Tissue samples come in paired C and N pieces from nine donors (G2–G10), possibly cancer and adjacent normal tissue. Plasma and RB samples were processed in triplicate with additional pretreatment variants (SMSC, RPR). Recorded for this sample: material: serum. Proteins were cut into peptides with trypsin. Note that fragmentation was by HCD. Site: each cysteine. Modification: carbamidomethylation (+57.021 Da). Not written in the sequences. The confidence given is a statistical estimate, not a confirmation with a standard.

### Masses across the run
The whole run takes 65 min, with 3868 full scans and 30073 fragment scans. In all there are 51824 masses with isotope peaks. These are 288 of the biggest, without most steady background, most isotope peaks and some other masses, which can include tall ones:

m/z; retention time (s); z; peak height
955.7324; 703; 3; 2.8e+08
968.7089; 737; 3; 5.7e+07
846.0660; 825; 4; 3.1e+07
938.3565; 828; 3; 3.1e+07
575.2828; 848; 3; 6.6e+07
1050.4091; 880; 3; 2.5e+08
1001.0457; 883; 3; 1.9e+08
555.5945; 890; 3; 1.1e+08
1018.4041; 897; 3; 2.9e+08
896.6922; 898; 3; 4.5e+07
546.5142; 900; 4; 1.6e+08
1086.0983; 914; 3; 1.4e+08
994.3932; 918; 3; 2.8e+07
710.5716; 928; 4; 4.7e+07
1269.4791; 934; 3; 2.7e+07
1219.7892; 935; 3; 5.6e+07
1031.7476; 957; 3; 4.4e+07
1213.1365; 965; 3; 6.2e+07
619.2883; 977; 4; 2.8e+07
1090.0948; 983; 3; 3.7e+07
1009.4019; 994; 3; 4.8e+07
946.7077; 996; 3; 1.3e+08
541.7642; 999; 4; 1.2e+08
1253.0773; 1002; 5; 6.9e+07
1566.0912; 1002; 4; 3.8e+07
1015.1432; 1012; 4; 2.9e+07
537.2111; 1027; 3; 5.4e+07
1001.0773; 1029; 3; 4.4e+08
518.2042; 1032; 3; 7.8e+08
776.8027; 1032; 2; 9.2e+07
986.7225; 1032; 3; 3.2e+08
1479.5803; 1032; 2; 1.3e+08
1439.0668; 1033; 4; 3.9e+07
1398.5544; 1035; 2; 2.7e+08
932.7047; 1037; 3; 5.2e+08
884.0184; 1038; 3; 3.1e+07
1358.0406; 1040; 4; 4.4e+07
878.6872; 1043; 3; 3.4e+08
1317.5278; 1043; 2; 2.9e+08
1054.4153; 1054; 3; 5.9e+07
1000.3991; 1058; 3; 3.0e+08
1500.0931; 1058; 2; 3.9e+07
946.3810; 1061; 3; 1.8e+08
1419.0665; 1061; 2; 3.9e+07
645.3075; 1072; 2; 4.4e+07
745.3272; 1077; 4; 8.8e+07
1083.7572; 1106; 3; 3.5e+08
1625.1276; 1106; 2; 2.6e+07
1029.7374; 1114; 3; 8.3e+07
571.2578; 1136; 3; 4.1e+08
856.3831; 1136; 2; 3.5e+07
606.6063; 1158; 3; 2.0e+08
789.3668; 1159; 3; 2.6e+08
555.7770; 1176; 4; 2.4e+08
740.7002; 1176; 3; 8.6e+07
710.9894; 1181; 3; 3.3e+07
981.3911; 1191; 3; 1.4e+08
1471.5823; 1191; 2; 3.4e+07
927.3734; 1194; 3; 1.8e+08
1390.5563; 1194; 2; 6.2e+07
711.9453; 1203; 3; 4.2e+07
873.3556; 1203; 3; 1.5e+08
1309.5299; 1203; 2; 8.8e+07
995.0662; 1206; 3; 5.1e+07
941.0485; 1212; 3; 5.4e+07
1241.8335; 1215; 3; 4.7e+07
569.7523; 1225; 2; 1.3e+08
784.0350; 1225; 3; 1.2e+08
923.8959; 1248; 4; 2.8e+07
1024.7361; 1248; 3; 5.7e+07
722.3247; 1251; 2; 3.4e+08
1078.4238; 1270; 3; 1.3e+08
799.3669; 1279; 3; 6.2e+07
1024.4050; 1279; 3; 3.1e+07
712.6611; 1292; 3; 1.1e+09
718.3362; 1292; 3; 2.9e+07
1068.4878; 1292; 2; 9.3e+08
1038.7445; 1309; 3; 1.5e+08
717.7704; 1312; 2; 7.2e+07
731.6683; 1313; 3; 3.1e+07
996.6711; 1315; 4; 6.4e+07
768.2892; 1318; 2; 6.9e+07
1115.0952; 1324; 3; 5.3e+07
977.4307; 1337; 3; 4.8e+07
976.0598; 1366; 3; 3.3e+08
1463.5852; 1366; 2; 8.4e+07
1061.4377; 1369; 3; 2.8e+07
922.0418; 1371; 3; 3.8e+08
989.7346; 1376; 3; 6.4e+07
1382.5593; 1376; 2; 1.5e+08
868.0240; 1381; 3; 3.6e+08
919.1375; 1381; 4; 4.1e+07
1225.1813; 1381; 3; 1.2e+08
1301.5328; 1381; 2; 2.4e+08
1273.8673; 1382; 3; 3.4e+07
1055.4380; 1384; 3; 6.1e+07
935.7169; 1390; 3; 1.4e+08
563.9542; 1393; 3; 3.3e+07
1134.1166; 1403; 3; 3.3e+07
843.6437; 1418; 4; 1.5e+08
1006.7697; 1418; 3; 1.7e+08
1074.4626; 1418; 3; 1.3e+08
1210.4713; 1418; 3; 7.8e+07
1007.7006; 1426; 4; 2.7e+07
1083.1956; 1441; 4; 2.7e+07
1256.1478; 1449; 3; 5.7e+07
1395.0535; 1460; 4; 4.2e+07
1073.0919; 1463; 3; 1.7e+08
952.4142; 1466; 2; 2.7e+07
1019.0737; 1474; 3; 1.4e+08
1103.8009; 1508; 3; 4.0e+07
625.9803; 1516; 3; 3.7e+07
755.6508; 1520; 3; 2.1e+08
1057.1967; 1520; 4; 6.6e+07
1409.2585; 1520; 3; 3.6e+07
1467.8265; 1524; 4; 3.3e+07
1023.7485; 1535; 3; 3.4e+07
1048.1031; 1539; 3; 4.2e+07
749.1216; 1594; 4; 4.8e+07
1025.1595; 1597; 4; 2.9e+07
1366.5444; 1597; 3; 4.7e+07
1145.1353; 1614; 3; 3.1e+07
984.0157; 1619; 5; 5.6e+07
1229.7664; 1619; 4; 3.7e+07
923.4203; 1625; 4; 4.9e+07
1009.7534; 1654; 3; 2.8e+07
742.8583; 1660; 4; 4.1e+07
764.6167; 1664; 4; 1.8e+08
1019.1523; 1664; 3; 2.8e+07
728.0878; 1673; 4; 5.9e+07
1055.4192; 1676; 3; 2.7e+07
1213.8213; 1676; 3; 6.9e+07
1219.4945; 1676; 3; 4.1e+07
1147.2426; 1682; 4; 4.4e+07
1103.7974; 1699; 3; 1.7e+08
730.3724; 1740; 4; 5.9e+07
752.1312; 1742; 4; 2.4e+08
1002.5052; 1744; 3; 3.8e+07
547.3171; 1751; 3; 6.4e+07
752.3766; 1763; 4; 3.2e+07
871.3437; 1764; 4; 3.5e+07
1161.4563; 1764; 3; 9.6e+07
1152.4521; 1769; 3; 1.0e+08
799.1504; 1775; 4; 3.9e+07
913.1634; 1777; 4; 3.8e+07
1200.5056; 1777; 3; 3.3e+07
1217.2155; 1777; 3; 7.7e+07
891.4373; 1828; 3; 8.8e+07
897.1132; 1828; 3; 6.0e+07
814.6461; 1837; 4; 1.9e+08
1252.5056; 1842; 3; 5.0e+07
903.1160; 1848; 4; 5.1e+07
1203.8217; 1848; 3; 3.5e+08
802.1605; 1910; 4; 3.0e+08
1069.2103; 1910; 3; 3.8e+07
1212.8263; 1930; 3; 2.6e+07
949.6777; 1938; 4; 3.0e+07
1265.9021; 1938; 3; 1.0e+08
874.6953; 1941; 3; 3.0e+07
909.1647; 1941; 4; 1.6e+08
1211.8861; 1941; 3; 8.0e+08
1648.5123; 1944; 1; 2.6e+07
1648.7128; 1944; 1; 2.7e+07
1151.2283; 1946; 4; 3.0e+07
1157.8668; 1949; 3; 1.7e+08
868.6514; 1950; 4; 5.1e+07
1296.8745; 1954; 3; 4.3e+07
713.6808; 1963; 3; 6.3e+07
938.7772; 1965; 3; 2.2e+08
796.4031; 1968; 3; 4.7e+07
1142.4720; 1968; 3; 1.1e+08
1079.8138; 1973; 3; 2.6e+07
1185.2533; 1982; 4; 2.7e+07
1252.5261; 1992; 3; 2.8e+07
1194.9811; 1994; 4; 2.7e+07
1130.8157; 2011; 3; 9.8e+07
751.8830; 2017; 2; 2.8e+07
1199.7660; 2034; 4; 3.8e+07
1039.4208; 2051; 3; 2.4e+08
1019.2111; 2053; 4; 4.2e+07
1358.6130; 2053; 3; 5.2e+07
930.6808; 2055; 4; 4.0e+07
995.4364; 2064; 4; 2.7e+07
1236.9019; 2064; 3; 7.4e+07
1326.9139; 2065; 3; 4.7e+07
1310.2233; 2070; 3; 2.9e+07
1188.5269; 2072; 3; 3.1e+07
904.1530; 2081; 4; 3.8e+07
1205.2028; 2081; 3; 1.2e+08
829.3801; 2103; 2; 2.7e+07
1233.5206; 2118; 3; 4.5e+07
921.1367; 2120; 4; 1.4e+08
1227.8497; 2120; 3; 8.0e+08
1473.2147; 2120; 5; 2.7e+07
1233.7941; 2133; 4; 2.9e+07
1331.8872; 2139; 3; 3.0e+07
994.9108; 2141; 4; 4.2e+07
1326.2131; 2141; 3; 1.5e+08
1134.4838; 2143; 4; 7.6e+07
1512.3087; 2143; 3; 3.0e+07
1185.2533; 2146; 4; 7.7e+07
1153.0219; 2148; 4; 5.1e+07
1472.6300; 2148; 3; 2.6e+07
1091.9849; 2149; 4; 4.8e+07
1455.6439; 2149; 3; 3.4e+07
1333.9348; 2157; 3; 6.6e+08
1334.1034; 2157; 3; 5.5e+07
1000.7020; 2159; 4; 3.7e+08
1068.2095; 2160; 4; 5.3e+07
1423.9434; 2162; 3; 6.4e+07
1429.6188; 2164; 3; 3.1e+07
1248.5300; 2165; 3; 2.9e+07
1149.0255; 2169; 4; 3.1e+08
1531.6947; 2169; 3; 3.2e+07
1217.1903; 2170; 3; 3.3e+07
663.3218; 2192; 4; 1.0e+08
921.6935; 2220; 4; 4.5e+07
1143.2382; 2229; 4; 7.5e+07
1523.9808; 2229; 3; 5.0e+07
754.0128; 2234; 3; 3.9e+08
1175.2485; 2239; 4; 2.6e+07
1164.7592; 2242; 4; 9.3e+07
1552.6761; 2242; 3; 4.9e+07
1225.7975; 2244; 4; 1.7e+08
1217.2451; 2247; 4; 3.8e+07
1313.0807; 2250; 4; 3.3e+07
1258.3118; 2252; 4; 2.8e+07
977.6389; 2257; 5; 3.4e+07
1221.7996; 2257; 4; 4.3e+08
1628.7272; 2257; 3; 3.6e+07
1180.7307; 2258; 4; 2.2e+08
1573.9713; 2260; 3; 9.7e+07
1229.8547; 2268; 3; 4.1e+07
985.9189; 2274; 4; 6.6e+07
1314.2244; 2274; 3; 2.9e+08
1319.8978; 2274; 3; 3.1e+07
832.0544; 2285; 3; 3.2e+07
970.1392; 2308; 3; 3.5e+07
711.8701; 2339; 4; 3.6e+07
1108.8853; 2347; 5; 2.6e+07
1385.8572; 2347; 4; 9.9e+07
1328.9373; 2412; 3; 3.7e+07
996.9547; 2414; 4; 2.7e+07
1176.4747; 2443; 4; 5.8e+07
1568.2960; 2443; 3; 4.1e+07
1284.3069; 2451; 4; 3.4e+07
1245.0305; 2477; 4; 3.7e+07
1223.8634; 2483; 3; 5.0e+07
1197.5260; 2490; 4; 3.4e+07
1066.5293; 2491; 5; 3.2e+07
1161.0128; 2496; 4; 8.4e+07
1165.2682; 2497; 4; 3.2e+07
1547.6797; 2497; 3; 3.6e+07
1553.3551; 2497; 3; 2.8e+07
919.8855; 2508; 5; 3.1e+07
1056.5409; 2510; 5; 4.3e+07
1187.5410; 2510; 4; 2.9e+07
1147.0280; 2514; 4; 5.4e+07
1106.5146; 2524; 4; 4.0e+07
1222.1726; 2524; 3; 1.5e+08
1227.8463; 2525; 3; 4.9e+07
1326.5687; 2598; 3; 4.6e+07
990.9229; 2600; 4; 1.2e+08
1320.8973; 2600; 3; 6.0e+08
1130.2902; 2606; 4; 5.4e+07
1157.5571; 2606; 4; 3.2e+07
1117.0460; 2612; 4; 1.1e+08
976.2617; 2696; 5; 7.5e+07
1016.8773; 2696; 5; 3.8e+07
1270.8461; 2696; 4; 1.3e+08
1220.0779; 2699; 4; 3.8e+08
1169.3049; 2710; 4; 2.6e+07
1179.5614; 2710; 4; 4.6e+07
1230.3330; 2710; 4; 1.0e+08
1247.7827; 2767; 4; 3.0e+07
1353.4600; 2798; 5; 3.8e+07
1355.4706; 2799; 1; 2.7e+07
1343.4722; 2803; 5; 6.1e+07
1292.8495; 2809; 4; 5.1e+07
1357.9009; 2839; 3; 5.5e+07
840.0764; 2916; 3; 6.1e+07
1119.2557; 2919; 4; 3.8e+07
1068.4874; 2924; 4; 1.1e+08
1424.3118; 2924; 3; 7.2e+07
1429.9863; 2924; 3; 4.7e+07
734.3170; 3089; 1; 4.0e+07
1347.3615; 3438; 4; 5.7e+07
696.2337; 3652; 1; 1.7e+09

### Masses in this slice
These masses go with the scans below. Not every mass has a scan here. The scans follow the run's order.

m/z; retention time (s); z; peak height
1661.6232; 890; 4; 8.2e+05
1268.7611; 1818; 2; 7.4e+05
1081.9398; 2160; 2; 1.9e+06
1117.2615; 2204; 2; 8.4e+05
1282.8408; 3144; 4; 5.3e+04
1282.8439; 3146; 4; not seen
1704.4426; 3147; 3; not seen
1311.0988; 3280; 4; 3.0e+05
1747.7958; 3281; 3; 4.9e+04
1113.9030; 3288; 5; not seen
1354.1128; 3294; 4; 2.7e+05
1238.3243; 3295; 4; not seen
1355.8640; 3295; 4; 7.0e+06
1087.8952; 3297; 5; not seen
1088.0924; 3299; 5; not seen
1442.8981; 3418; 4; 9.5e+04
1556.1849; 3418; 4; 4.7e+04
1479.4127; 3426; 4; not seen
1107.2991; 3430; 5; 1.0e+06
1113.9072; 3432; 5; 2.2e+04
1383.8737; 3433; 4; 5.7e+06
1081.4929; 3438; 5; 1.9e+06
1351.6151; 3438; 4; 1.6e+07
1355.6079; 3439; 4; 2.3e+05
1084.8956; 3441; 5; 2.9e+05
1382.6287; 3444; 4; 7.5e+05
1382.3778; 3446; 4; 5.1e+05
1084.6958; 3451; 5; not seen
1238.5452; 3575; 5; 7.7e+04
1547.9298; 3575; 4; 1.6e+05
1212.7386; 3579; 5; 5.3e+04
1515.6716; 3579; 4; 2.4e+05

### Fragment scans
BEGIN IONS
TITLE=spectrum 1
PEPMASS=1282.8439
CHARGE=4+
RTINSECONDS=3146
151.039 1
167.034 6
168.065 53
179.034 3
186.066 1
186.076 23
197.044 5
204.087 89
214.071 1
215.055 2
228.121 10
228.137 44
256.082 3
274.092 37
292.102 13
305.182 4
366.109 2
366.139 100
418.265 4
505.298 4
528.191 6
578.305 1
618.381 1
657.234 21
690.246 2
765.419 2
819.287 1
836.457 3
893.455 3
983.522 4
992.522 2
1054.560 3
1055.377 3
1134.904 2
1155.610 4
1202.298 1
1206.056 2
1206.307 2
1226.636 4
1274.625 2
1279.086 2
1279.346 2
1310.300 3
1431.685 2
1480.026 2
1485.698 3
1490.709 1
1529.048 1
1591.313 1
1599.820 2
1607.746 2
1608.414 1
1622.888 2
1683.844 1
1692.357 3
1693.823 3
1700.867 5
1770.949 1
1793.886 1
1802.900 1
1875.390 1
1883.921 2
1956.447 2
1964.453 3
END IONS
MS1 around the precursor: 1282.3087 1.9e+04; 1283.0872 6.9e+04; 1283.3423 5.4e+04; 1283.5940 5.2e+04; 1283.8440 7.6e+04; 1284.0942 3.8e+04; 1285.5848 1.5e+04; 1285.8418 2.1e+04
Annotated peaks: y_3 = 305.182, y_4 = 418.265, y_5 = 505.298, y_6 = 618.381, y_7 = 765.419, y_8 = 836.457, y_9 = 983.522, y_10 = 1054.560, y_11 = 1155.610, y_12 = 1226.636, y_16 = 1622.888, b_5 = 578.305, HexNAc-2H2O oxonium = 168.065, HexNAc-H2O oxonium = 186.076, HexNAc oxonium = 204.087, HexHexNAc oxonium = 366.139, Hex2HexNAc oxonium = 528.191, Y1^2+ = 1700.867, Y4^2+ = 1964.453
First choice: QLAHQSNSTNIFFSPVSIATAFAM[+15.9949]LSLGTK with an N-glycan of about 1931 Da, composition not settled, probability 0.90

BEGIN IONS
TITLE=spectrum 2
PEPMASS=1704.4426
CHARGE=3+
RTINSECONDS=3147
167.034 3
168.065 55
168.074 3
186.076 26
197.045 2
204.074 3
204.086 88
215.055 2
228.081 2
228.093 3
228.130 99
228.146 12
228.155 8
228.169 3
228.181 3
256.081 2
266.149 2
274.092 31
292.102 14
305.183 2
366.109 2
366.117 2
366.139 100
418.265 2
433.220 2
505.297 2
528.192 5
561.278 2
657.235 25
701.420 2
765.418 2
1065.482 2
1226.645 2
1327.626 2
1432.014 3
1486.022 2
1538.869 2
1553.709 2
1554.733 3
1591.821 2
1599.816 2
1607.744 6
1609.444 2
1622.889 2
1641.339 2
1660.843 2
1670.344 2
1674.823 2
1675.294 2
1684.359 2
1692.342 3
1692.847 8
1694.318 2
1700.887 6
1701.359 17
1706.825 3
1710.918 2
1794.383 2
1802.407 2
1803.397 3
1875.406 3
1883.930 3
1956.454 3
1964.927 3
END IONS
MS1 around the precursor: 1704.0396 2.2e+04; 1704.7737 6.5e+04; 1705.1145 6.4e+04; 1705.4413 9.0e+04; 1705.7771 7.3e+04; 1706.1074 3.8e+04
Annotated peaks: y_3 = 305.183, y_4 = 418.265, y_5 = 505.297, y_7 = 765.418, y_12 = 1226.645, y_16 = 1622.889, y_7-CH4SO = 701.420, b_4-NH3 = 433.220, b_5-NH3 = 561.278, HexNAc-2H2O oxonium = 168.065, HexNAc-H2O oxonium = 186.076, HexNAc oxonium = 204.086, NeuAc-H2O oxonium = 274.092, NeuAc oxonium = 292.102, HexHexNAc oxonium = 366.139, Hex2HexNAc oxonium = 528.192, HexHexNAcNeuAc oxonium = 657.235, Y1^2+ = 1700.887, Y2^2+ = 1802.407
First choice: QLAHQSN[+1913.6770]STNIFFSPVSIATAFAM[+15.9949]LSLGTK, probability 0.90

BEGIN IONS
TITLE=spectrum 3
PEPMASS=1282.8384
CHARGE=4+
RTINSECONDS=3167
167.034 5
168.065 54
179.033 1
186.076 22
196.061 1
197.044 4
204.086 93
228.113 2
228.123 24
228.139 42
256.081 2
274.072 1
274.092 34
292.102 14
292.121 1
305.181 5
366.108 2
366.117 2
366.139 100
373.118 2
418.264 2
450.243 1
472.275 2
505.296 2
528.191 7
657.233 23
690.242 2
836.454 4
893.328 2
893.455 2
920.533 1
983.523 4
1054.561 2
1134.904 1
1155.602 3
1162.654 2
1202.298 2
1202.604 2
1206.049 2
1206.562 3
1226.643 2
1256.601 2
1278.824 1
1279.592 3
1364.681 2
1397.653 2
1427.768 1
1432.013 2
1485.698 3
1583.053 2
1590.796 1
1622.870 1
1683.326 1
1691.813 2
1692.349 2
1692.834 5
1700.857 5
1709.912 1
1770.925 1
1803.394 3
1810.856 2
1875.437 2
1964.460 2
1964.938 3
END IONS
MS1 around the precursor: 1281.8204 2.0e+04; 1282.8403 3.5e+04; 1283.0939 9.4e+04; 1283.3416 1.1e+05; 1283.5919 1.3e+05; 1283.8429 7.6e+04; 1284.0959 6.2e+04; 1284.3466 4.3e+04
Annotated peaks: y_3 = 305.181, y_4 = 418.264, y_5 = 505.296, y_8 = 836.454, y_9 = 983.523, y_10 = 1054.561, y_11 = 1155.602, y_12 = 1226.643, y_16 = 1622.870, y_17 = 1709.912, b_4 = 450.243, HexNAc-2H2O oxonium = 168.065, HexNAc-H2O oxonium = 186.076, HexNAc oxonium = 204.086, HexHexNAc oxonium = 366.139, Hex2HexNAc oxonium = 528.191, Y1^2+ = 1700.857, Y2+Fuc^2+ = 1875.437, Y4^2+ = 1964.460
First choice: QLAHQSNSTNIFFSPVSIATAFAM[+15.9949]LSLGTK, glycosylated (about 1931 Da of glycan, composition uncertain), probability 0.90

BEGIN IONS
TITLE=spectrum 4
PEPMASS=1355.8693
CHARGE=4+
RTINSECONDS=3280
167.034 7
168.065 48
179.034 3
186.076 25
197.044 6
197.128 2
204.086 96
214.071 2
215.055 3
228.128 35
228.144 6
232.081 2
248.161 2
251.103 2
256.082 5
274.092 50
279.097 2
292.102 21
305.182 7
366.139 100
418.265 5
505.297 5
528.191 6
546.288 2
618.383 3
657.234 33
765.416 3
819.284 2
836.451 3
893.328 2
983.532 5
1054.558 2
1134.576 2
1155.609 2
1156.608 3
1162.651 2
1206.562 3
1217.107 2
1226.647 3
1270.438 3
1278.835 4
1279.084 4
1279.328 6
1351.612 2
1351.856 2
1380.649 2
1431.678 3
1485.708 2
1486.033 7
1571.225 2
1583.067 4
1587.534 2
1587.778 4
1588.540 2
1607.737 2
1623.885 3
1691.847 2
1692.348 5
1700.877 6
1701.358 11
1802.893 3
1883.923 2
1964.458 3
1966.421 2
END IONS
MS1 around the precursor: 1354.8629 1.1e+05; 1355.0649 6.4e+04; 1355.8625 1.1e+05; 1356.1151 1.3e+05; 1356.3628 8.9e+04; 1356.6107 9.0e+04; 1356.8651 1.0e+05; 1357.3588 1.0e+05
Annotated peaks: -
First choice: not identified

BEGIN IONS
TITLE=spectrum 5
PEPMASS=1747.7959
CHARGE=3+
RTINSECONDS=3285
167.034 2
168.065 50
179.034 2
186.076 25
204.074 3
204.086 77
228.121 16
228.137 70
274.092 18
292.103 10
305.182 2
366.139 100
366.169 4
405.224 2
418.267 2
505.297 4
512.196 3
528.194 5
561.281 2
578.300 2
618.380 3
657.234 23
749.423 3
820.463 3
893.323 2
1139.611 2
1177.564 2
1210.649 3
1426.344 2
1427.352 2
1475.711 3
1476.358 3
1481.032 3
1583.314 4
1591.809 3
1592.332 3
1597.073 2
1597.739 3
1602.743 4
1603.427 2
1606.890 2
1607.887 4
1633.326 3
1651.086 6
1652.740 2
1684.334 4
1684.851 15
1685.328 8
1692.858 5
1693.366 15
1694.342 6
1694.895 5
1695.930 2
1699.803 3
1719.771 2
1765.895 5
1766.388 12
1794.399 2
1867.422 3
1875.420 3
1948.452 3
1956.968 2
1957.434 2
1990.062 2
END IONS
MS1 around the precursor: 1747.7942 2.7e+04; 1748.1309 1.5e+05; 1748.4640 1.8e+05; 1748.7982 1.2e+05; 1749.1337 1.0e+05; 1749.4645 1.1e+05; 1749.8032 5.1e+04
Annotated peaks: y_3 = 305.182, y_4 = 418.267, y_5 = 505.297, y_6 = 618.380, y_7 = 749.423, y_8 = 820.463, y_11 = 1139.611, y_12 = 1210.649, y_16 = 1606.890, b_5 = 578.300, b_5-NH3 = 561.281, b_11-NH3 = 1177.564, HexNAc-2H2O oxonium = 168.065, HexNAc-H2O oxonium = 186.076, HexNAc oxonium = 204.086, NeuAc-H2O oxonium = 274.092, NeuAc oxonium = 292.103, HexHexNAc oxonium = 366.139, HexHexNAcFuc oxonium = 512.196, Hex2HexNAc oxonium = 528.194, HexHexNAcNeuAc oxonium = 657.234, Y1^2+ = 1692.858, Y1+Fuc^2+ = 1765.895, Y2^2+ = 1794.399, Y2+Fuc^2+ = 1867.422, Y3^2+ = 1875.420, y_16 13C = 1607.887, Y1^2+ 13C = 1693.366, Y1+Fuc^2+ 13C = 1766.388
First choice: QLAHQSN[+2059.7349]STNIFFSPVSIATAFAMLSLGTK, probability 0.90

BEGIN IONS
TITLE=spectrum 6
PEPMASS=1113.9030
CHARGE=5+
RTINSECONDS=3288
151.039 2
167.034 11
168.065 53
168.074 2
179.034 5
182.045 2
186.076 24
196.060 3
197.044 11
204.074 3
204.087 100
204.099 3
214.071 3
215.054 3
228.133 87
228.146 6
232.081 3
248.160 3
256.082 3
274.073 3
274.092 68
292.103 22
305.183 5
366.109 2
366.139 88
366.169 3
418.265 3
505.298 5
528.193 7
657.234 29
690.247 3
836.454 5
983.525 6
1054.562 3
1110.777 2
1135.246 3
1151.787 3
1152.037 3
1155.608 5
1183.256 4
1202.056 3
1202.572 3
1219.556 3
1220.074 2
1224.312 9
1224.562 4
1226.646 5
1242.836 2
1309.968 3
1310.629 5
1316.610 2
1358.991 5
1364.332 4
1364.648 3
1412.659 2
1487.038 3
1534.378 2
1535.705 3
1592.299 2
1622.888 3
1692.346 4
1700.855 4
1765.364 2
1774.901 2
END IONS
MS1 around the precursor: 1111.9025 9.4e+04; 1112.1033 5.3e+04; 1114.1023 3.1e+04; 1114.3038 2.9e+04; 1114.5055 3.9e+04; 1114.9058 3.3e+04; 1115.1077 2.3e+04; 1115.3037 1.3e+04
Annotated peaks: y_2 = 248.160, y_3 = 305.183, y_4 = 418.265, y_5 = 505.298, y_8 = 836.454, y_9 = 983.525, y_10 = 1054.562, y_11 = 1155.608, y_12 = 1226.646, y_16 = 1622.888, HexNAc-2H2O oxonium = 168.065, HexNAc-H2O oxonium = 186.076, HexNAc oxonium = 204.087, NeuAc-H2O oxonium = 274.092, NeuAc oxonium = 292.103, HexHexNAc oxonium = 366.139, Hex2HexNAc oxonium = 528.193, HexHexNAcNeuAc oxonium = 657.234, Y4^3+ = 1309.968, Y1^2+ = 1700.855, NI internal = 228.133
First choice: QLAHQSN[+2366.8253]STNIFFSPVSIATAFAM[+15.9949]LSLGTK via the M+1 peak, probability 0.90

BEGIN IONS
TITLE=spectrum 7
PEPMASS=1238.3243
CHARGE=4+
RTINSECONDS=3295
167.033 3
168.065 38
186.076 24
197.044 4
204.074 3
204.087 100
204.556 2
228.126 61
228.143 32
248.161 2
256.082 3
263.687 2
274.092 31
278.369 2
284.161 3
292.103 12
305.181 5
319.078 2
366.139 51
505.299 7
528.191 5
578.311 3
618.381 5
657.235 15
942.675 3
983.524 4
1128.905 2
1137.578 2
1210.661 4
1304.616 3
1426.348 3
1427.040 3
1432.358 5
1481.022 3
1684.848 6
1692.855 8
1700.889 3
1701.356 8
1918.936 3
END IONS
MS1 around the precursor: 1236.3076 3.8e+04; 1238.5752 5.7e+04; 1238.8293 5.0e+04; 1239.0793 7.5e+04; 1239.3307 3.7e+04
Annotated peaks: y_2 = 248.161, y_3 = 305.181, y_5 = 505.299, y_6 = 618.381, y_12 = 1210.661, b_5 = 578.311, HexNAc-2H2O oxonium = 168.065, HexNAc-H2O oxonium = 186.076, HexNAc oxonium = 204.087, HexHexNAc oxonium = 366.139, Hex2HexNAc oxonium = 528.191, Y1^3+ = 1128.905, Y4^3+ = 1304.616, Y1^2+ = 1692.855, SPV internal = 284.161
First choice: QLAHQSNSTNIFFSPVSIATAFAMLSLGTK with an N-glycan of about 1769 Da, composition not settled, probability 0.90

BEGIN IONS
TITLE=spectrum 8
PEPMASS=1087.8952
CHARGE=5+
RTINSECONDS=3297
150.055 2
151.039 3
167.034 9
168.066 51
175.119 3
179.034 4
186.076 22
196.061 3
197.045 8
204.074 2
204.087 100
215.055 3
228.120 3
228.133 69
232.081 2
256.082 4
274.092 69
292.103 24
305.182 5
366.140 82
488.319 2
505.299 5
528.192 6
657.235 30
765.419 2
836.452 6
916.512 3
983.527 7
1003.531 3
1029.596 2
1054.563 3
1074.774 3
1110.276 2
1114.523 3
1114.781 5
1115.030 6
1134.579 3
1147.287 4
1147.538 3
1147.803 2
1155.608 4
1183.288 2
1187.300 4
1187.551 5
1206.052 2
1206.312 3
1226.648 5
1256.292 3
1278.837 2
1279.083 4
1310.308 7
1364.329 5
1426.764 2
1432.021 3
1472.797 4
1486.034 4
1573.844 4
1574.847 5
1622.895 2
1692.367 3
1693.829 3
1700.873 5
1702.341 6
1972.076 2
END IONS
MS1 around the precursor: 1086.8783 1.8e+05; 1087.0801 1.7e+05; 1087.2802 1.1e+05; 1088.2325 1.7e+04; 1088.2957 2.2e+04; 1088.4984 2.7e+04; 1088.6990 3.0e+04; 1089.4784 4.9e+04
Annotated peaks: -
First choice: not identified

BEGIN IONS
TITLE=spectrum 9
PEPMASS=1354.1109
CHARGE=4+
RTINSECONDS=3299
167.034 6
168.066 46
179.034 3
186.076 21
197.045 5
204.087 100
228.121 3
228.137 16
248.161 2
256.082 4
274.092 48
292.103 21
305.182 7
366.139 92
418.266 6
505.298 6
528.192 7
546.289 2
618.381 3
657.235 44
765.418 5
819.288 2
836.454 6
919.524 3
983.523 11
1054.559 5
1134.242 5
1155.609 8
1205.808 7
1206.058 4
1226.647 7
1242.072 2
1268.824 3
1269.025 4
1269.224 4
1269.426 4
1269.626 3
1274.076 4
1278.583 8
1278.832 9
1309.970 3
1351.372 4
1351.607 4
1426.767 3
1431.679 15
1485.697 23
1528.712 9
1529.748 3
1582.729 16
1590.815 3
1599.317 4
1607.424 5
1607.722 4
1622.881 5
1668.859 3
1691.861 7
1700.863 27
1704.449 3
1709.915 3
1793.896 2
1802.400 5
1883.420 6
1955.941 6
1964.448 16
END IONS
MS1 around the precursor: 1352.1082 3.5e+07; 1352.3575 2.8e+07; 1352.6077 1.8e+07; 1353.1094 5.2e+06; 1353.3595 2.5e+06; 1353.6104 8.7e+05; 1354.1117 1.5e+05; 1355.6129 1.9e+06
Annotated peaks: y_2 = 248.161, y_3 = 305.182, y_4 = 418.266, y_5 = 505.298, y_6 = 618.381, y_7 = 765.418, y_8 = 836.454, y_9 = 983.523, y_10 = 1054.559, y_11 = 1155.609, y_12 = 1226.647, y_14 = 1426.767, y_16 = 1622.881, y_17 = 1709.915, y_9-CH4SO = 919.524, HexNAc-2H2O oxonium = 168.066, HexNAc-H2O oxonium = 186.076, HexNAc oxonium = 204.087, HexHexNAc oxonium = 366.139, Hex2HexNAc oxonium = 528.192, Y1^3+ = 1134.242, Y4^3+ = 1309.970, Y0^2+ = 1599.317, Y1^2+ = 1700.863, Y2^2+ = 1802.400, Y3^2+ = 1883.420, Y4^2+ = 1964.448
First choice: QLAHQSNSTNIFFSPVSIATAFAM[+15.9949]LSLGTK plus an N-glycan near 2216 Da; its composition is open, probability 0.90

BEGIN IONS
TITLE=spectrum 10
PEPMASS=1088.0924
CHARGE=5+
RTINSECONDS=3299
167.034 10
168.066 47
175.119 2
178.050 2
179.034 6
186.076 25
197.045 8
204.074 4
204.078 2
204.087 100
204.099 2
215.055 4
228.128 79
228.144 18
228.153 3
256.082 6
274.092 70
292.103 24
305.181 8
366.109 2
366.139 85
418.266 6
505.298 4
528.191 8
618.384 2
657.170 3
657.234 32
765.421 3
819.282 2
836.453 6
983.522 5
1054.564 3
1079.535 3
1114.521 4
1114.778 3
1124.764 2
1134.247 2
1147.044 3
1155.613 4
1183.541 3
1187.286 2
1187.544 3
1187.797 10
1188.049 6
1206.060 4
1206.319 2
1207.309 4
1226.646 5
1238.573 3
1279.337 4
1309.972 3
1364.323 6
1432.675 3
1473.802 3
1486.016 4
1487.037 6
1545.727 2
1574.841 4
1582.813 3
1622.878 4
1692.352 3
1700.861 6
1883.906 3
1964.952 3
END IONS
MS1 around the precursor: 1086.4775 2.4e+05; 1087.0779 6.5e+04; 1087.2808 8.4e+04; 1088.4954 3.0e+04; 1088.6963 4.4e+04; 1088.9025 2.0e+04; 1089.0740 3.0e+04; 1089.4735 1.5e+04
Annotated peaks: y_3 = 305.181, y_4 = 418.266, y_5 = 505.298, y_6 = 618.384, y_7 = 765.421, y_8 = 836.453, y_9 = 983.522, y_10 = 1054.564, y_11 = 1155.613, y_12 = 1226.646, y_16 = 1622.878, HexNAc-2H2O oxonium = 168.066, HexNAc-H2O oxonium = 186.076, HexNAc oxonium = 204.087, NeuAc-H2O oxonium = 274.092, NeuAc oxonium = 292.103, HexHexNAc oxonium = 366.139, Hex2HexNAc oxonium = 528.191, HexHexNAcNeuAc oxonium = 657.234, Y1^3+ = 1134.247, Y4^3+ = 1309.972, Y1^2+ = 1700.861
First choice: QLAHQSN[+2237.7827]STNIFFSPVSIATAFAM[+15.9949]LSLGTK via the M+1 peak, probability 0.90

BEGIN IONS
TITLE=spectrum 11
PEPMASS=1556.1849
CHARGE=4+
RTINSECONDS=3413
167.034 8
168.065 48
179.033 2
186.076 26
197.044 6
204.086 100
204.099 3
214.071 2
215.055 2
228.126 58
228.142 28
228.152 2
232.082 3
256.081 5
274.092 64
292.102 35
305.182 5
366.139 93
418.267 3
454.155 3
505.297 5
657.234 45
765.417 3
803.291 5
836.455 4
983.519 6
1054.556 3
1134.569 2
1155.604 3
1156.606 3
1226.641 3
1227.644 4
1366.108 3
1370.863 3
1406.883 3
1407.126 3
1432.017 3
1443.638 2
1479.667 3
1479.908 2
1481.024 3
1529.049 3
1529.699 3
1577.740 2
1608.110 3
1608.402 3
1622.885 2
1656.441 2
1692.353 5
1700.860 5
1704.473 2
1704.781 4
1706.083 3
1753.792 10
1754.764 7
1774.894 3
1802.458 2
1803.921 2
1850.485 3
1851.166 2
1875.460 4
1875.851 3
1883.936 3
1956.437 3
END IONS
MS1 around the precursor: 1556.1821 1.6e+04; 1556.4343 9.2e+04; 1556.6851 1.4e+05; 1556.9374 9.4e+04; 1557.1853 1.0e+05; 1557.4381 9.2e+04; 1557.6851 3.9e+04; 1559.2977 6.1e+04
Annotated peaks: -
First choice: no peptide assigned

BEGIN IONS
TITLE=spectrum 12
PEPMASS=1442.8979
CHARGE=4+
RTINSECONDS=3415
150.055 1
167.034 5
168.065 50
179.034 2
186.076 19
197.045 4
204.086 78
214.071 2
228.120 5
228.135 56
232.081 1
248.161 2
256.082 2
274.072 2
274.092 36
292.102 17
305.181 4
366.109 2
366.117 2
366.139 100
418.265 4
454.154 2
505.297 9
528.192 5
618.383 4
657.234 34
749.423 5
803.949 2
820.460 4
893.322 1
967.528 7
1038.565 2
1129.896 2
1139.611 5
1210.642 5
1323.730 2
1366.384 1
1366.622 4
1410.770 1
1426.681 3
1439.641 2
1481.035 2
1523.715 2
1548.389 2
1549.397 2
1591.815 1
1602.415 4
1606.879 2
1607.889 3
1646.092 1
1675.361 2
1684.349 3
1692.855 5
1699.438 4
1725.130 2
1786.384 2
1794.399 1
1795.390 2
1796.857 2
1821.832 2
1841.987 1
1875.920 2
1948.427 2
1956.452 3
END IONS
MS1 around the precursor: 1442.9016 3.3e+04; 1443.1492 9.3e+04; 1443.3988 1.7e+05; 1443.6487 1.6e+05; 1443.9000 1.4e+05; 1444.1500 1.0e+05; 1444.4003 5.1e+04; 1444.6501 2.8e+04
Annotated peaks: y_2 = 248.161, y_3 = 305.181, y_4 = 418.265, y_5 = 505.297, y_6 = 618.383, y_7 = 749.423, y_8 = 820.460, y_9 = 967.528, y_10 = 1038.565, y_11 = 1139.611, y_12 = 1210.642, y_13 = 1323.730, y_14 = 1410.770, y_16 = 1606.879, y_16^2+ = 803.949, HexNAc-2H2O oxonium = 168.065, HexNAc-H2O oxonium = 186.076, HexNAc oxonium = 204.086, NeuAc-H2O oxonium = 274.092, NeuAc oxonium = 292.102, HexHexNAc oxonium = 366.139, Hex2HexNAc oxonium = 528.192, HexHexNAcNeuAc oxonium = 657.234, Y1^2+ = 1692.855, Y2^2+ = 1794.399, Y4^2+ = 1956.452, NI internal = 228.135, y_16 13C = 1607.889
First choice: QLAHQSNSTNIFFSPVSIATAFAMLSLGTK plus an N-glycan near 2587 Da; its composition is open, probability 0.90

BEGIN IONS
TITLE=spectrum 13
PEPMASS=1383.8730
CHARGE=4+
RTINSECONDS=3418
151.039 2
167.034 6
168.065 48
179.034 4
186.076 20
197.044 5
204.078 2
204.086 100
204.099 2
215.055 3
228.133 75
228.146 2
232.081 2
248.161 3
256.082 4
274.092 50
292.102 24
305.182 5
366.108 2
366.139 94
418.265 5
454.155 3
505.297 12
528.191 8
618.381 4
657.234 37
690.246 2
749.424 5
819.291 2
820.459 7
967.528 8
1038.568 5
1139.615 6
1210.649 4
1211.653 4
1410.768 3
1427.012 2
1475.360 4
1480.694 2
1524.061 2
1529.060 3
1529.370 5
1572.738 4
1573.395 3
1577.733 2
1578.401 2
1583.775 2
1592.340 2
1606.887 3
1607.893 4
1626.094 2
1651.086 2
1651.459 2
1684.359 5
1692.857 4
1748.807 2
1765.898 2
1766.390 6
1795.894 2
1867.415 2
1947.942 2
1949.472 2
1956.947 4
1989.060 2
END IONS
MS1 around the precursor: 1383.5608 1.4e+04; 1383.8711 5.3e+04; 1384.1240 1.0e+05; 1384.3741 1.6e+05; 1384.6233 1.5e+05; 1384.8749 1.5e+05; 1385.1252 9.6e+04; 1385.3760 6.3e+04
Annotated peaks: y_2 = 248.161, y_3 = 305.182, y_4 = 418.265, y_5 = 505.297, y_6 = 618.381, y_7 = 749.424, y_8 = 820.459, y_9 = 967.528, y_10 = 1038.568, y_11 = 1139.615, y_12 = 1210.649, y_14 = 1410.768, y_16 = 1606.887, HexNAc-2H2O oxonium = 168.065, HexNAc-H2O oxonium = 186.076, HexNAc oxonium = 204.086, NeuAc-H2O oxonium = 274.092, NeuAc oxonium = 292.102, HexHexNAc oxonium = 366.139, Hex2HexNAc oxonium = 528.191, HexHexNAcNeuAc oxonium = 657.234, Y1^2+ = 1692.857, Y1+Fuc^2+ = 1765.898, Y2+Fuc^2+ = 1867.415, NI internal = 228.133, y_12 13C = 1211.653, y_16 13C = 1607.893, Y1+Fuc^2+ 13C = 1766.390
First choice: QLAHQSN[+2350.8304]STNIFFSPVSIATAFAMLSLGTK, probability 0.90

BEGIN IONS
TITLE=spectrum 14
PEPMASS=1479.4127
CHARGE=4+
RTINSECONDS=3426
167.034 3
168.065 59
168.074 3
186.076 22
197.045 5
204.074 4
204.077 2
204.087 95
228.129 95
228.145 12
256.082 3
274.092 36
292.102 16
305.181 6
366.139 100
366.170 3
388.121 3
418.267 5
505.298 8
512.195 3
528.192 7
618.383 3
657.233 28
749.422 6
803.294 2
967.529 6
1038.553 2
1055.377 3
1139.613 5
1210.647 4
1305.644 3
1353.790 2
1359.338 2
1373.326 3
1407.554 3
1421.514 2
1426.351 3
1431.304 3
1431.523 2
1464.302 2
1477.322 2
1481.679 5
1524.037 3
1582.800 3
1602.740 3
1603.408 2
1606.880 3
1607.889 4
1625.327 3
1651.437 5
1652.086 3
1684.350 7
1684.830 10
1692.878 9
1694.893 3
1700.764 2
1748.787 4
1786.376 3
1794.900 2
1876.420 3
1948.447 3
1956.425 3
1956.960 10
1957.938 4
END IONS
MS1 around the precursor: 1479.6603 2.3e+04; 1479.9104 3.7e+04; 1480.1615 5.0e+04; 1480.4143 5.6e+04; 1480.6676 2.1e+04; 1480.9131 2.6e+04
Annotated peaks: -
First choice: unknown

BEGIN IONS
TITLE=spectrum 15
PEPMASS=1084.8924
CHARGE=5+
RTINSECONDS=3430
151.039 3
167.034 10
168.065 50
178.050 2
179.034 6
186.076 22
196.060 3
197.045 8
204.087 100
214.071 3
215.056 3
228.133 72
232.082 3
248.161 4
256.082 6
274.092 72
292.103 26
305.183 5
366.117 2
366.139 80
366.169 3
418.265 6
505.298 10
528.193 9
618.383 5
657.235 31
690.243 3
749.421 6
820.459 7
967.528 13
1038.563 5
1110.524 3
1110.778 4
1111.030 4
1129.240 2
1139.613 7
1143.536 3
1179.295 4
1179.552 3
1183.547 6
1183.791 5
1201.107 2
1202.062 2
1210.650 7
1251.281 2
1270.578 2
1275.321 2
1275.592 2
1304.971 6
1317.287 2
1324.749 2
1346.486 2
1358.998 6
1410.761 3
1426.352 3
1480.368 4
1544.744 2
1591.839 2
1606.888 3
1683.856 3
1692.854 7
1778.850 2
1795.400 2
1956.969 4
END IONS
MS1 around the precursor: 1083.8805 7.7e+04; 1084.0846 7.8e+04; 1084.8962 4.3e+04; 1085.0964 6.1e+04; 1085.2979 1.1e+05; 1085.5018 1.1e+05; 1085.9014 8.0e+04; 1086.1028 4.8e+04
Annotated peaks: -
First choice: no peptide assigned

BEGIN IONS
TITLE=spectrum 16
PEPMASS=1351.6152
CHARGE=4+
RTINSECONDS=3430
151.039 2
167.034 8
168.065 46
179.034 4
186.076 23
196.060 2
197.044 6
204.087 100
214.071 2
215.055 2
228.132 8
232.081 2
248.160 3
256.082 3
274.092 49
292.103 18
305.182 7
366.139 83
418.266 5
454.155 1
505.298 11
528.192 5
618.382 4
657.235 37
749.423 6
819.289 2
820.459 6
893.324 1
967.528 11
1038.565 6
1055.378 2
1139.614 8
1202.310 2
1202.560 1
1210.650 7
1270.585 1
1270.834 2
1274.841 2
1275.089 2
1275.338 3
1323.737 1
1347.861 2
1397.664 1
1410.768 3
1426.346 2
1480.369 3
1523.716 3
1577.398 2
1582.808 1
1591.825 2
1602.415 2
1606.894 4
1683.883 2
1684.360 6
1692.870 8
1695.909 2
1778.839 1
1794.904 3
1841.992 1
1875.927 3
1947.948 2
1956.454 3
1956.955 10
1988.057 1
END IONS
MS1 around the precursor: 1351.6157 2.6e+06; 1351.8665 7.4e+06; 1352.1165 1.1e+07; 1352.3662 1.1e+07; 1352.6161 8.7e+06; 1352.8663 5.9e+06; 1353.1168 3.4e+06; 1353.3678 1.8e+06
Annotated peaks: y_2 = 248.160, y_3 = 305.182, y_4 = 418.266, y_5 = 505.298, y_6 = 618.382, y_7 = 749.423, y_8 = 820.459, y_9 = 967.528, y_10 = 1038.565, y_11 = 1139.614, y_12 = 1210.650, y_13 = 1323.737, y_14 = 1410.768, y_16 = 1606.894, y_19 = 1988.057, HexNAc-2H2O oxonium = 168.065, HexNAc-H2O oxonium = 186.076, HexNAc oxonium = 204.087, NeuAc-H2O oxonium = 274.092, NeuAc oxonium = 292.103, HexHexNAc oxonium = 366.139, Hex2HexNAc oxonium = 528.192, HexHexNAcNeuAc oxonium = 657.235, Y1^2+ = 1692.870, Y4^2+ = 1956.454, NI internal = 228.132, Y4^2+ 13C = 1956.955
First choice: QLAHQSNSTNIFFSPVSIATAFAMLSLGTK carrying about 2222 Da of N-glycan of unsettled composition, probability 0.90

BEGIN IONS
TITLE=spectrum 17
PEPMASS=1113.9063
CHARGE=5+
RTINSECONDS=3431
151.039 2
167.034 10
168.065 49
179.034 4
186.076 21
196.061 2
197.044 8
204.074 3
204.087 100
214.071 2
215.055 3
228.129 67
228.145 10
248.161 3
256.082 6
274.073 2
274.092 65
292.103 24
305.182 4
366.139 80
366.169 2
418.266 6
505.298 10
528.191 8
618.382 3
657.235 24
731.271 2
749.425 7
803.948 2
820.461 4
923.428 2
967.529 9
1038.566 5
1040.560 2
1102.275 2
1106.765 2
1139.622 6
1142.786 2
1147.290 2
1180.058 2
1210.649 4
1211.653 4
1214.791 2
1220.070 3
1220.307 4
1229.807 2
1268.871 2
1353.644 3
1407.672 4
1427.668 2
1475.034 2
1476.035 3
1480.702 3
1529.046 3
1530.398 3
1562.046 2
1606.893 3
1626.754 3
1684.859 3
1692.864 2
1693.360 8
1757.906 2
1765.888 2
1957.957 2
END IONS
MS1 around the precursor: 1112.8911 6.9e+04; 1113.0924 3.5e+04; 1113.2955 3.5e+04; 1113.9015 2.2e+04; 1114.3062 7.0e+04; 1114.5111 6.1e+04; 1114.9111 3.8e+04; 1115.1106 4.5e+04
Annotated peaks: y_2 = 248.161, y_3 = 305.182, y_4 = 418.266, y_5 = 505.298, y_6 = 618.382, y_7 = 749.425, y_8 = 820.461, y_9 = 967.529, y_10 = 1038.566, y_11 = 1139.622, y_12 = 1210.649, y_16 = 1606.893, y_16^2+ = 803.948, HexNAc-2H2O oxonium = 168.065, HexNAc-H2O oxonium = 186.076, HexNAc oxonium = 204.087, NeuAc-H2O oxonium = 274.092, NeuAc oxonium = 292.103, HexHexNAc oxonium = 366.139, Hex2HexNAc oxonium = 528.191, HexHexNAcNeuAc oxonium = 657.235, Y1^2+ = 1692.864, Y1+Fuc^2+ = 1765.888, y_12 13C = 1211.653
First choice: QLAHQSN[+2383.8406]STNIFFSPVSIATAFAMLSLGTK, probability 0.90

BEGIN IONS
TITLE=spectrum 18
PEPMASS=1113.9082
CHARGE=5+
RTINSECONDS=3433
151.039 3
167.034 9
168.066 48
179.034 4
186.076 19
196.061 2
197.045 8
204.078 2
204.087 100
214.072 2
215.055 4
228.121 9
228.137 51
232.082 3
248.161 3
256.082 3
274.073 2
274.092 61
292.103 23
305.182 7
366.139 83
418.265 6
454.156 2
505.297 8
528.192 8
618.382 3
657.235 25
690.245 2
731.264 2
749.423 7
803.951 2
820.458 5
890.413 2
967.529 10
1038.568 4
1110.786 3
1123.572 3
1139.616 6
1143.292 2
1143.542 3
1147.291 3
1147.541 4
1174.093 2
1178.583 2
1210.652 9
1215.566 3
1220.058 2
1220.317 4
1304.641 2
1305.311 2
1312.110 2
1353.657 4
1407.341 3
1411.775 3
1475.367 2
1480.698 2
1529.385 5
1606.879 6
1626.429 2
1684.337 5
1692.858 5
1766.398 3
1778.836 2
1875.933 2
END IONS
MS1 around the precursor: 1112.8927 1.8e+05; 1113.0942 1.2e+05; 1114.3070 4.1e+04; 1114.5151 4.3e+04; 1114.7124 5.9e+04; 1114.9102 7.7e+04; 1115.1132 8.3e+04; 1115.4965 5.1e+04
Annotated peaks: y_2 = 248.161, y_3 = 305.182, y_4 = 418.265, y_5 = 505.297, y_6 = 618.382, y_7 = 749.423, y_8 = 820.458, y_9 = 967.529, y_10 = 1038.568, y_11 = 1139.616, y_12 = 1210.652, y_16 = 1606.879, y_16^2+ = 803.951, HexNAc-2H2O oxonium = 168.066, HexNAc-H2O oxonium = 186.076, HexNAc oxonium = 204.087, NeuAc-H2O oxonium = 274.092, NeuAc oxonium = 292.103, HexHexNAc oxonium = 366.139, Hex2HexNAc oxonium = 528.192, HexHexNAcNeuAc oxonium = 657.235, Y4^3+ = 1304.641, Y1^2+ = 1692.858
First choice: QLAHQSN[+2383.8406]STNIFFSPVSIATAFAMLSLGTK, probability 0.90

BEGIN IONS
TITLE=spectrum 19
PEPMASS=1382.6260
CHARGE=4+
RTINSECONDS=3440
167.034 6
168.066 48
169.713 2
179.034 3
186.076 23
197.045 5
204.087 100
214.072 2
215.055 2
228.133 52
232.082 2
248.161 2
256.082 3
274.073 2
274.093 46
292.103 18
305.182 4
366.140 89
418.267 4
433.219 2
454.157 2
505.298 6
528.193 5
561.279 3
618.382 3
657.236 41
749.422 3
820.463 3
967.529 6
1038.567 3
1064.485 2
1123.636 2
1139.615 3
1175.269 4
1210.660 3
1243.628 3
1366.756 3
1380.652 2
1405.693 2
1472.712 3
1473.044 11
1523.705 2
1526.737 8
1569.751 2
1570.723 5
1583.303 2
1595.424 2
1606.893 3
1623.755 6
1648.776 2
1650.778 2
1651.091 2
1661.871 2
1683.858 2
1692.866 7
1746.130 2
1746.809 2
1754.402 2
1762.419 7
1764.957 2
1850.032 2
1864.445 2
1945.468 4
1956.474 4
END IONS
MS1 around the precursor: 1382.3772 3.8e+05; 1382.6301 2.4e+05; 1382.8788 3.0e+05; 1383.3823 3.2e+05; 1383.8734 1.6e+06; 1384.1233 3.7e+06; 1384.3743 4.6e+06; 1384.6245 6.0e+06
Annotated peaks: y_2 = 248.161, y_3 = 305.182, y_4 = 418.267, y_5 = 505.298, y_6 = 618.382, y_7 = 749.422, y_8 = 820.463, y_9 = 967.529, y_10 = 1038.567, y_11 = 1139.615, y_12 = 1210.660, y_16 = 1606.893, b_4-NH3 = 433.219, b_5-NH3 = 561.279, b_10-NH3 = 1064.485, HexNAc-2H2O oxonium = 168.066, HexNAc-H2O oxonium = 186.076, HexNAc oxonium = 204.087, NeuAc-H2O oxonium = 274.093, NeuAc oxonium = 292.103, HexHexNAc oxonium = 366.140, Hex2HexNAc oxonium = 528.193, HexHexNAcNeuAc oxonium = 657.236, Y1^2+ = 1692.866, Y4^2+ = 1956.474, NI internal = 228.133
First choice: QLAHQSN[+2344.8674]STNIFFSPVSIATAFAMLSLGTK via the M+1 peak, probability 0.90

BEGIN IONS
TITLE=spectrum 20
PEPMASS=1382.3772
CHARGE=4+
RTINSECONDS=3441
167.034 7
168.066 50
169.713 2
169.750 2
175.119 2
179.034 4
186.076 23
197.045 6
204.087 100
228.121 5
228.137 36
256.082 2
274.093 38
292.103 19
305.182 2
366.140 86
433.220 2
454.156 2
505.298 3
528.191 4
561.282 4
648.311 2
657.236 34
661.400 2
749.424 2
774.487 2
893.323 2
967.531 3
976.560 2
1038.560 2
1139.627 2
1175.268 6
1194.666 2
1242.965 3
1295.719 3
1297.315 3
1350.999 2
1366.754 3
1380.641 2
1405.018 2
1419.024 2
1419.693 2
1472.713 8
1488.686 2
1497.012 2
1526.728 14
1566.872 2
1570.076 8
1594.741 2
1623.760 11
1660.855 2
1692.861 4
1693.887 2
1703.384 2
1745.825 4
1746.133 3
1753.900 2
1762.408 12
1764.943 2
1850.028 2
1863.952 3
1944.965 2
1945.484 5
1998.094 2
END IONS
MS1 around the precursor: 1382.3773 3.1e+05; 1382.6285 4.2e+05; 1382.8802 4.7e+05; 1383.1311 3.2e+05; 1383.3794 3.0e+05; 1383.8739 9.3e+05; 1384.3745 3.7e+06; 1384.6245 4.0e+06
Annotated peaks: -
First choice: none found

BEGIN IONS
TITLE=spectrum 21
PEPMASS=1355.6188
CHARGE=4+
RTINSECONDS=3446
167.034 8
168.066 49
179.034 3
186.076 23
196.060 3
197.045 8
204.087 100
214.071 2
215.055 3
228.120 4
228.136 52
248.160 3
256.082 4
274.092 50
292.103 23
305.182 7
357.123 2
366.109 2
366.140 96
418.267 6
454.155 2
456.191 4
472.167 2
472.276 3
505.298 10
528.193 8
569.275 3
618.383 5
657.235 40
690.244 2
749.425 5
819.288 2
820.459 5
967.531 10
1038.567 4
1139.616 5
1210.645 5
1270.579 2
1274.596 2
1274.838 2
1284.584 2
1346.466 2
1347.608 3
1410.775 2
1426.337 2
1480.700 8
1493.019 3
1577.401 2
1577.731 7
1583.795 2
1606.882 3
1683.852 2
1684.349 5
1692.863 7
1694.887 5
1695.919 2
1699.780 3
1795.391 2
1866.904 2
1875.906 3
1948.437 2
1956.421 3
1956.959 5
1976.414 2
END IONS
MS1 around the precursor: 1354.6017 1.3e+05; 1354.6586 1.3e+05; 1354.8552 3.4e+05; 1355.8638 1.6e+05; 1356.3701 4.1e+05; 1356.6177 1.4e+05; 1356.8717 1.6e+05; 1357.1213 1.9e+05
Annotated peaks: -
First choice: no reliable match

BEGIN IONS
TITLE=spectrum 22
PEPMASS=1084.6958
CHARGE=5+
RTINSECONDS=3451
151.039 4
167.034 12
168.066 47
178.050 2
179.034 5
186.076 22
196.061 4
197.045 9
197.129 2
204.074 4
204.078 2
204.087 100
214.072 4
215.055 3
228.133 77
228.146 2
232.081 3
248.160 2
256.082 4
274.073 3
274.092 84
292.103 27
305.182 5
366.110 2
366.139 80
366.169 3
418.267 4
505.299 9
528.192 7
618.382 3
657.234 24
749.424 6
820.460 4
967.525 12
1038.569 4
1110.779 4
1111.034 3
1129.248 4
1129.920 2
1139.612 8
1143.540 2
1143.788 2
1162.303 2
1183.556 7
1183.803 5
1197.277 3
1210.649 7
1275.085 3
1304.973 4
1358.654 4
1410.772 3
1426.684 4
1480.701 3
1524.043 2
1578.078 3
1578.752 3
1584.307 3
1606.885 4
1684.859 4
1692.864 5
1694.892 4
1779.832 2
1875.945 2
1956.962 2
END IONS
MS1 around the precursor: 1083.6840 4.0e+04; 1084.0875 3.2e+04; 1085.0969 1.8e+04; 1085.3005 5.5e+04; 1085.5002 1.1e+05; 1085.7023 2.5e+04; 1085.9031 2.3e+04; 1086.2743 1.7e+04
Annotated peaks: y_2 = 248.160, y_3 = 305.182, y_4 = 418.267, y_5 = 505.299, y_6 = 618.382, y_7 = 749.424, y_8 = 820.460, y_9 = 967.525, y_10 = 1038.569, y_11 = 1139.612, y_12 = 1210.649, y_14 = 1410.772, y_16 = 1606.885, HexNAc-2H2O oxonium = 168.066, HexNAc-H2O oxonium = 186.076, HexNAc oxonium = 204.087, NeuAc-H2O oxonium = 274.092, NeuAc oxonium = 292.103, HexHexNAc oxonium = 366.139, Hex2HexNAc oxonium = 528.192, HexHexNAcNeuAc oxonium = 657.234, Y5^3+ = 1358.654, Y1^2+ = 1692.864, PV internal = 197.129, NI internal = 228.133
First choice: QLAHQSN[+2237.7827]STNIFFSPVSIATAFAMLSLGTK, probability 0.90

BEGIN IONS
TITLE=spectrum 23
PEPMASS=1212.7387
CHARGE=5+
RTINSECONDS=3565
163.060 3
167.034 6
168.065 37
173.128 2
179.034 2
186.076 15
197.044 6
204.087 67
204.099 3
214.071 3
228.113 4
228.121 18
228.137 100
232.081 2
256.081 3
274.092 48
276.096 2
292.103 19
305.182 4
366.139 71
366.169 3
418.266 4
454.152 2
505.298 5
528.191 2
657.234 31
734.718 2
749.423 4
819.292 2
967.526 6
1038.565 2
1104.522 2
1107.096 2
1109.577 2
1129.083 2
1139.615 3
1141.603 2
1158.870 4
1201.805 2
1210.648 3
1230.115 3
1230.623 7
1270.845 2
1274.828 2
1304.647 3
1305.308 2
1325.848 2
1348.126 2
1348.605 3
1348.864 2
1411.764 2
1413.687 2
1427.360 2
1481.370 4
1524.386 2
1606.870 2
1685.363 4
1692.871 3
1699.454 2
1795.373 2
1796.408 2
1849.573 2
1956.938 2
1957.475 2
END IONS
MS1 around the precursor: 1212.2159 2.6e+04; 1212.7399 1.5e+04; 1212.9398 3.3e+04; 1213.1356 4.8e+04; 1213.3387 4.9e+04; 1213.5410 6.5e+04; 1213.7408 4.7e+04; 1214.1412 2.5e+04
Annotated peaks: y_3 = 305.182, y_4 = 418.266, y_5 = 505.298, y_7 = 749.423, y_9 = 967.526, y_10 = 1038.565, y_11 = 1139.615, y_12 = 1210.648, y_16 = 1606.870, HexNAc-2H2O oxonium = 168.065, HexNAc-H2O oxonium = 186.076, HexNAc oxonium = 204.087, NeuAc-H2O oxonium = 274.092, NeuAc oxonium = 292.103, HexHexNAc oxonium = 366.139, Hex2HexNAc oxonium = 528.191, HexHexNAcNeuAc oxonium = 657.234, Y4^3+ = 1304.647, Y1^2+ = 1692.871
First choice: QLAHQSNSTNIFFSPVSIATAFAMLSLGTK carrying about 2878 Da of N-glycan of unsettled composition, probability 0.90

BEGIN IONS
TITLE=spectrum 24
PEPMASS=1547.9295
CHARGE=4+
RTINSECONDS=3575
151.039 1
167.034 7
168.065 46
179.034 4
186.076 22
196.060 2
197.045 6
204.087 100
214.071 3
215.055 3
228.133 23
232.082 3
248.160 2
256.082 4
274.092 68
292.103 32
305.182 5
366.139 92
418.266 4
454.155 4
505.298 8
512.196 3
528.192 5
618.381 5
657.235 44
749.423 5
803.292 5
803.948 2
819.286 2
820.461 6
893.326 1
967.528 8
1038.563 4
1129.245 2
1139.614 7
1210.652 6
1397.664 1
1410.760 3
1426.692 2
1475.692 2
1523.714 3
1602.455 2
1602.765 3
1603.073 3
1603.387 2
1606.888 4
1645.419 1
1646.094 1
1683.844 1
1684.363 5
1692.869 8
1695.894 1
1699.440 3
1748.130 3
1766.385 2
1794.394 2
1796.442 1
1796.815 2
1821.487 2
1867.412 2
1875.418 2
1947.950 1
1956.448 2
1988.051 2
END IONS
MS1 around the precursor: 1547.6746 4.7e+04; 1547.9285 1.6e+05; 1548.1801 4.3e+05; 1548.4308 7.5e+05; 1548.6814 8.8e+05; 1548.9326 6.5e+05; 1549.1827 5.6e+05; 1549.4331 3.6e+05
Annotated peaks: y_2 = 248.160, y_3 = 305.182, y_4 = 418.266, y_5 = 505.298, y_6 = 618.381, y_7 = 749.423, y_8 = 820.461, y_9 = 967.528, y_10 = 1038.563, y_11 = 1139.614, y_12 = 1210.652, y_14 = 1410.760, y_16 = 1606.888, y_16^2+ = 803.948, y_19 = 1988.051, HexNAc-2H2O oxonium = 168.065, HexNAc-H2O oxonium = 186.076, HexNAc oxonium = 204.087, NeuAc-H2O oxonium = 274.092, NeuAc oxonium = 292.103, HexHexNAc oxonium = 366.139, HexHexNAcFuc oxonium = 512.196, Hex2HexNAc oxonium = 528.192, HexHexNAcNeuAc oxonium = 657.235, Y1^2+ = 1692.869, Y2^2+ = 1794.394, Y3^2+ = 1875.418, Y4^2+ = 1956.448, NI internal = 228.133
First choice: QLAHQSN[+3007.0580]STNIFFSPVSIATAFAMLSLGTK, probability 0.90

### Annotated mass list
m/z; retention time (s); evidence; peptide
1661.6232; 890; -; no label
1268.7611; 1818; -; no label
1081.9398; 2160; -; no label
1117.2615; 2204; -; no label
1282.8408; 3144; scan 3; QLAHQSNSTNIFFSPVSIATAFAM[+15.9949]LSLGTK with an N-glycan of about 1931 Da, composition not settled
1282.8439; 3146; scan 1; QLAHQSNSTNIFFSPVSIATAFAM[+15.9949]LSLGTK, glycosylated (about 1931 Da of glycan, composition uncertain)
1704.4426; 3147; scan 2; QLAHQSN[+1913.6770]STNIFFSPVSIATAFAM[+15.9949]LSLGTK
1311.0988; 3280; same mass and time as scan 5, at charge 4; QLAHQSN[+2059.7349]STNIFFSPVSIATAFAMLSLGTK
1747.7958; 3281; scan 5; QLAHQSN[+2059.7349]STNIFFSPVSIATAFAMLSLGTK
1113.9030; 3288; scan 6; QLAHQSN[+2366.8253]STNIFFSPVSIATAFAM[+15.9949]LSLGTK via the M+1 peak
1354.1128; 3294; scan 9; QLAHQSNSTNIFFSPVSIATAFAM[+15.9949]LSLGTK with an N-glycan of about 2216 Da, composition not settled
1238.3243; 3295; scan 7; QLAHQSNSTNIFFSPVSIATAFAMLSLGTK, glycosylated (about 1769 Da of glycan, composition uncertain)
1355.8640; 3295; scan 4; no label
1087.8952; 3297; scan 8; no label
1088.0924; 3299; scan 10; QLAHQSN[+2237.7827]STNIFFSPVSIATAFAM[+15.9949]LSLGTK via the M+1 peak
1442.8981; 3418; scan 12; QLAHQSNSTNIFFSPVSIATAFAMLSLGTK with an N-glycan of about 2587 Da, composition not settled
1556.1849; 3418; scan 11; no label
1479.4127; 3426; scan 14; no label
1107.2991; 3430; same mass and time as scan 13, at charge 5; QLAHQSN[+2350.8304]STNIFFSPVSIATAFAMLSLGTK
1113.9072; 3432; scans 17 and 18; QLAHQSN[+2383.8406]STNIFFSPVSIATAFAMLSLGTK
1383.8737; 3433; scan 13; QLAHQSN[+2350.8304]STNIFFSPVSIATAFAMLSLGTK
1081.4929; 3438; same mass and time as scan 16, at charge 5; QLAHQSNSTNIFFSPVSIATAFAMLSLGTK, glycosylated (about 2222 Da of glycan, composition uncertain)
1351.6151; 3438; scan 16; QLAHQSNSTNIFFSPVSIATAFAMLSLGTK carrying about 2222 Da of N-glycan of unsettled composition
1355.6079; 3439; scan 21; no label
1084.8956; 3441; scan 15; no label
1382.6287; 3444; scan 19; QLAHQSN[+2344.8674]STNIFFSPVSIATAFAMLSLGTK via the M+1 peak
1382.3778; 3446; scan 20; no label
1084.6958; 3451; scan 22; QLAHQSN[+2237.7827]STNIFFSPVSIATAFAMLSLGTK
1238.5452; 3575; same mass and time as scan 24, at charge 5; QLAHQSN[+3007.0580]STNIFFSPVSIATAFAMLSLGTK
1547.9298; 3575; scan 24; QLAHQSN[+3007.0580]STNIFFSPVSIATAFAMLSLGTK
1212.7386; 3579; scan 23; QLAHQSNSTNIFFSPVSIATAFAMLSLGTK carrying about 2878 Da of N-glycan of unsettled composition
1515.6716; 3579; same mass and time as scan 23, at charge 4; QLAHQSNSTNIFFSPVSIATAFAMLSLGTK carrying about 2878 Da of N-glycan of unsettled composition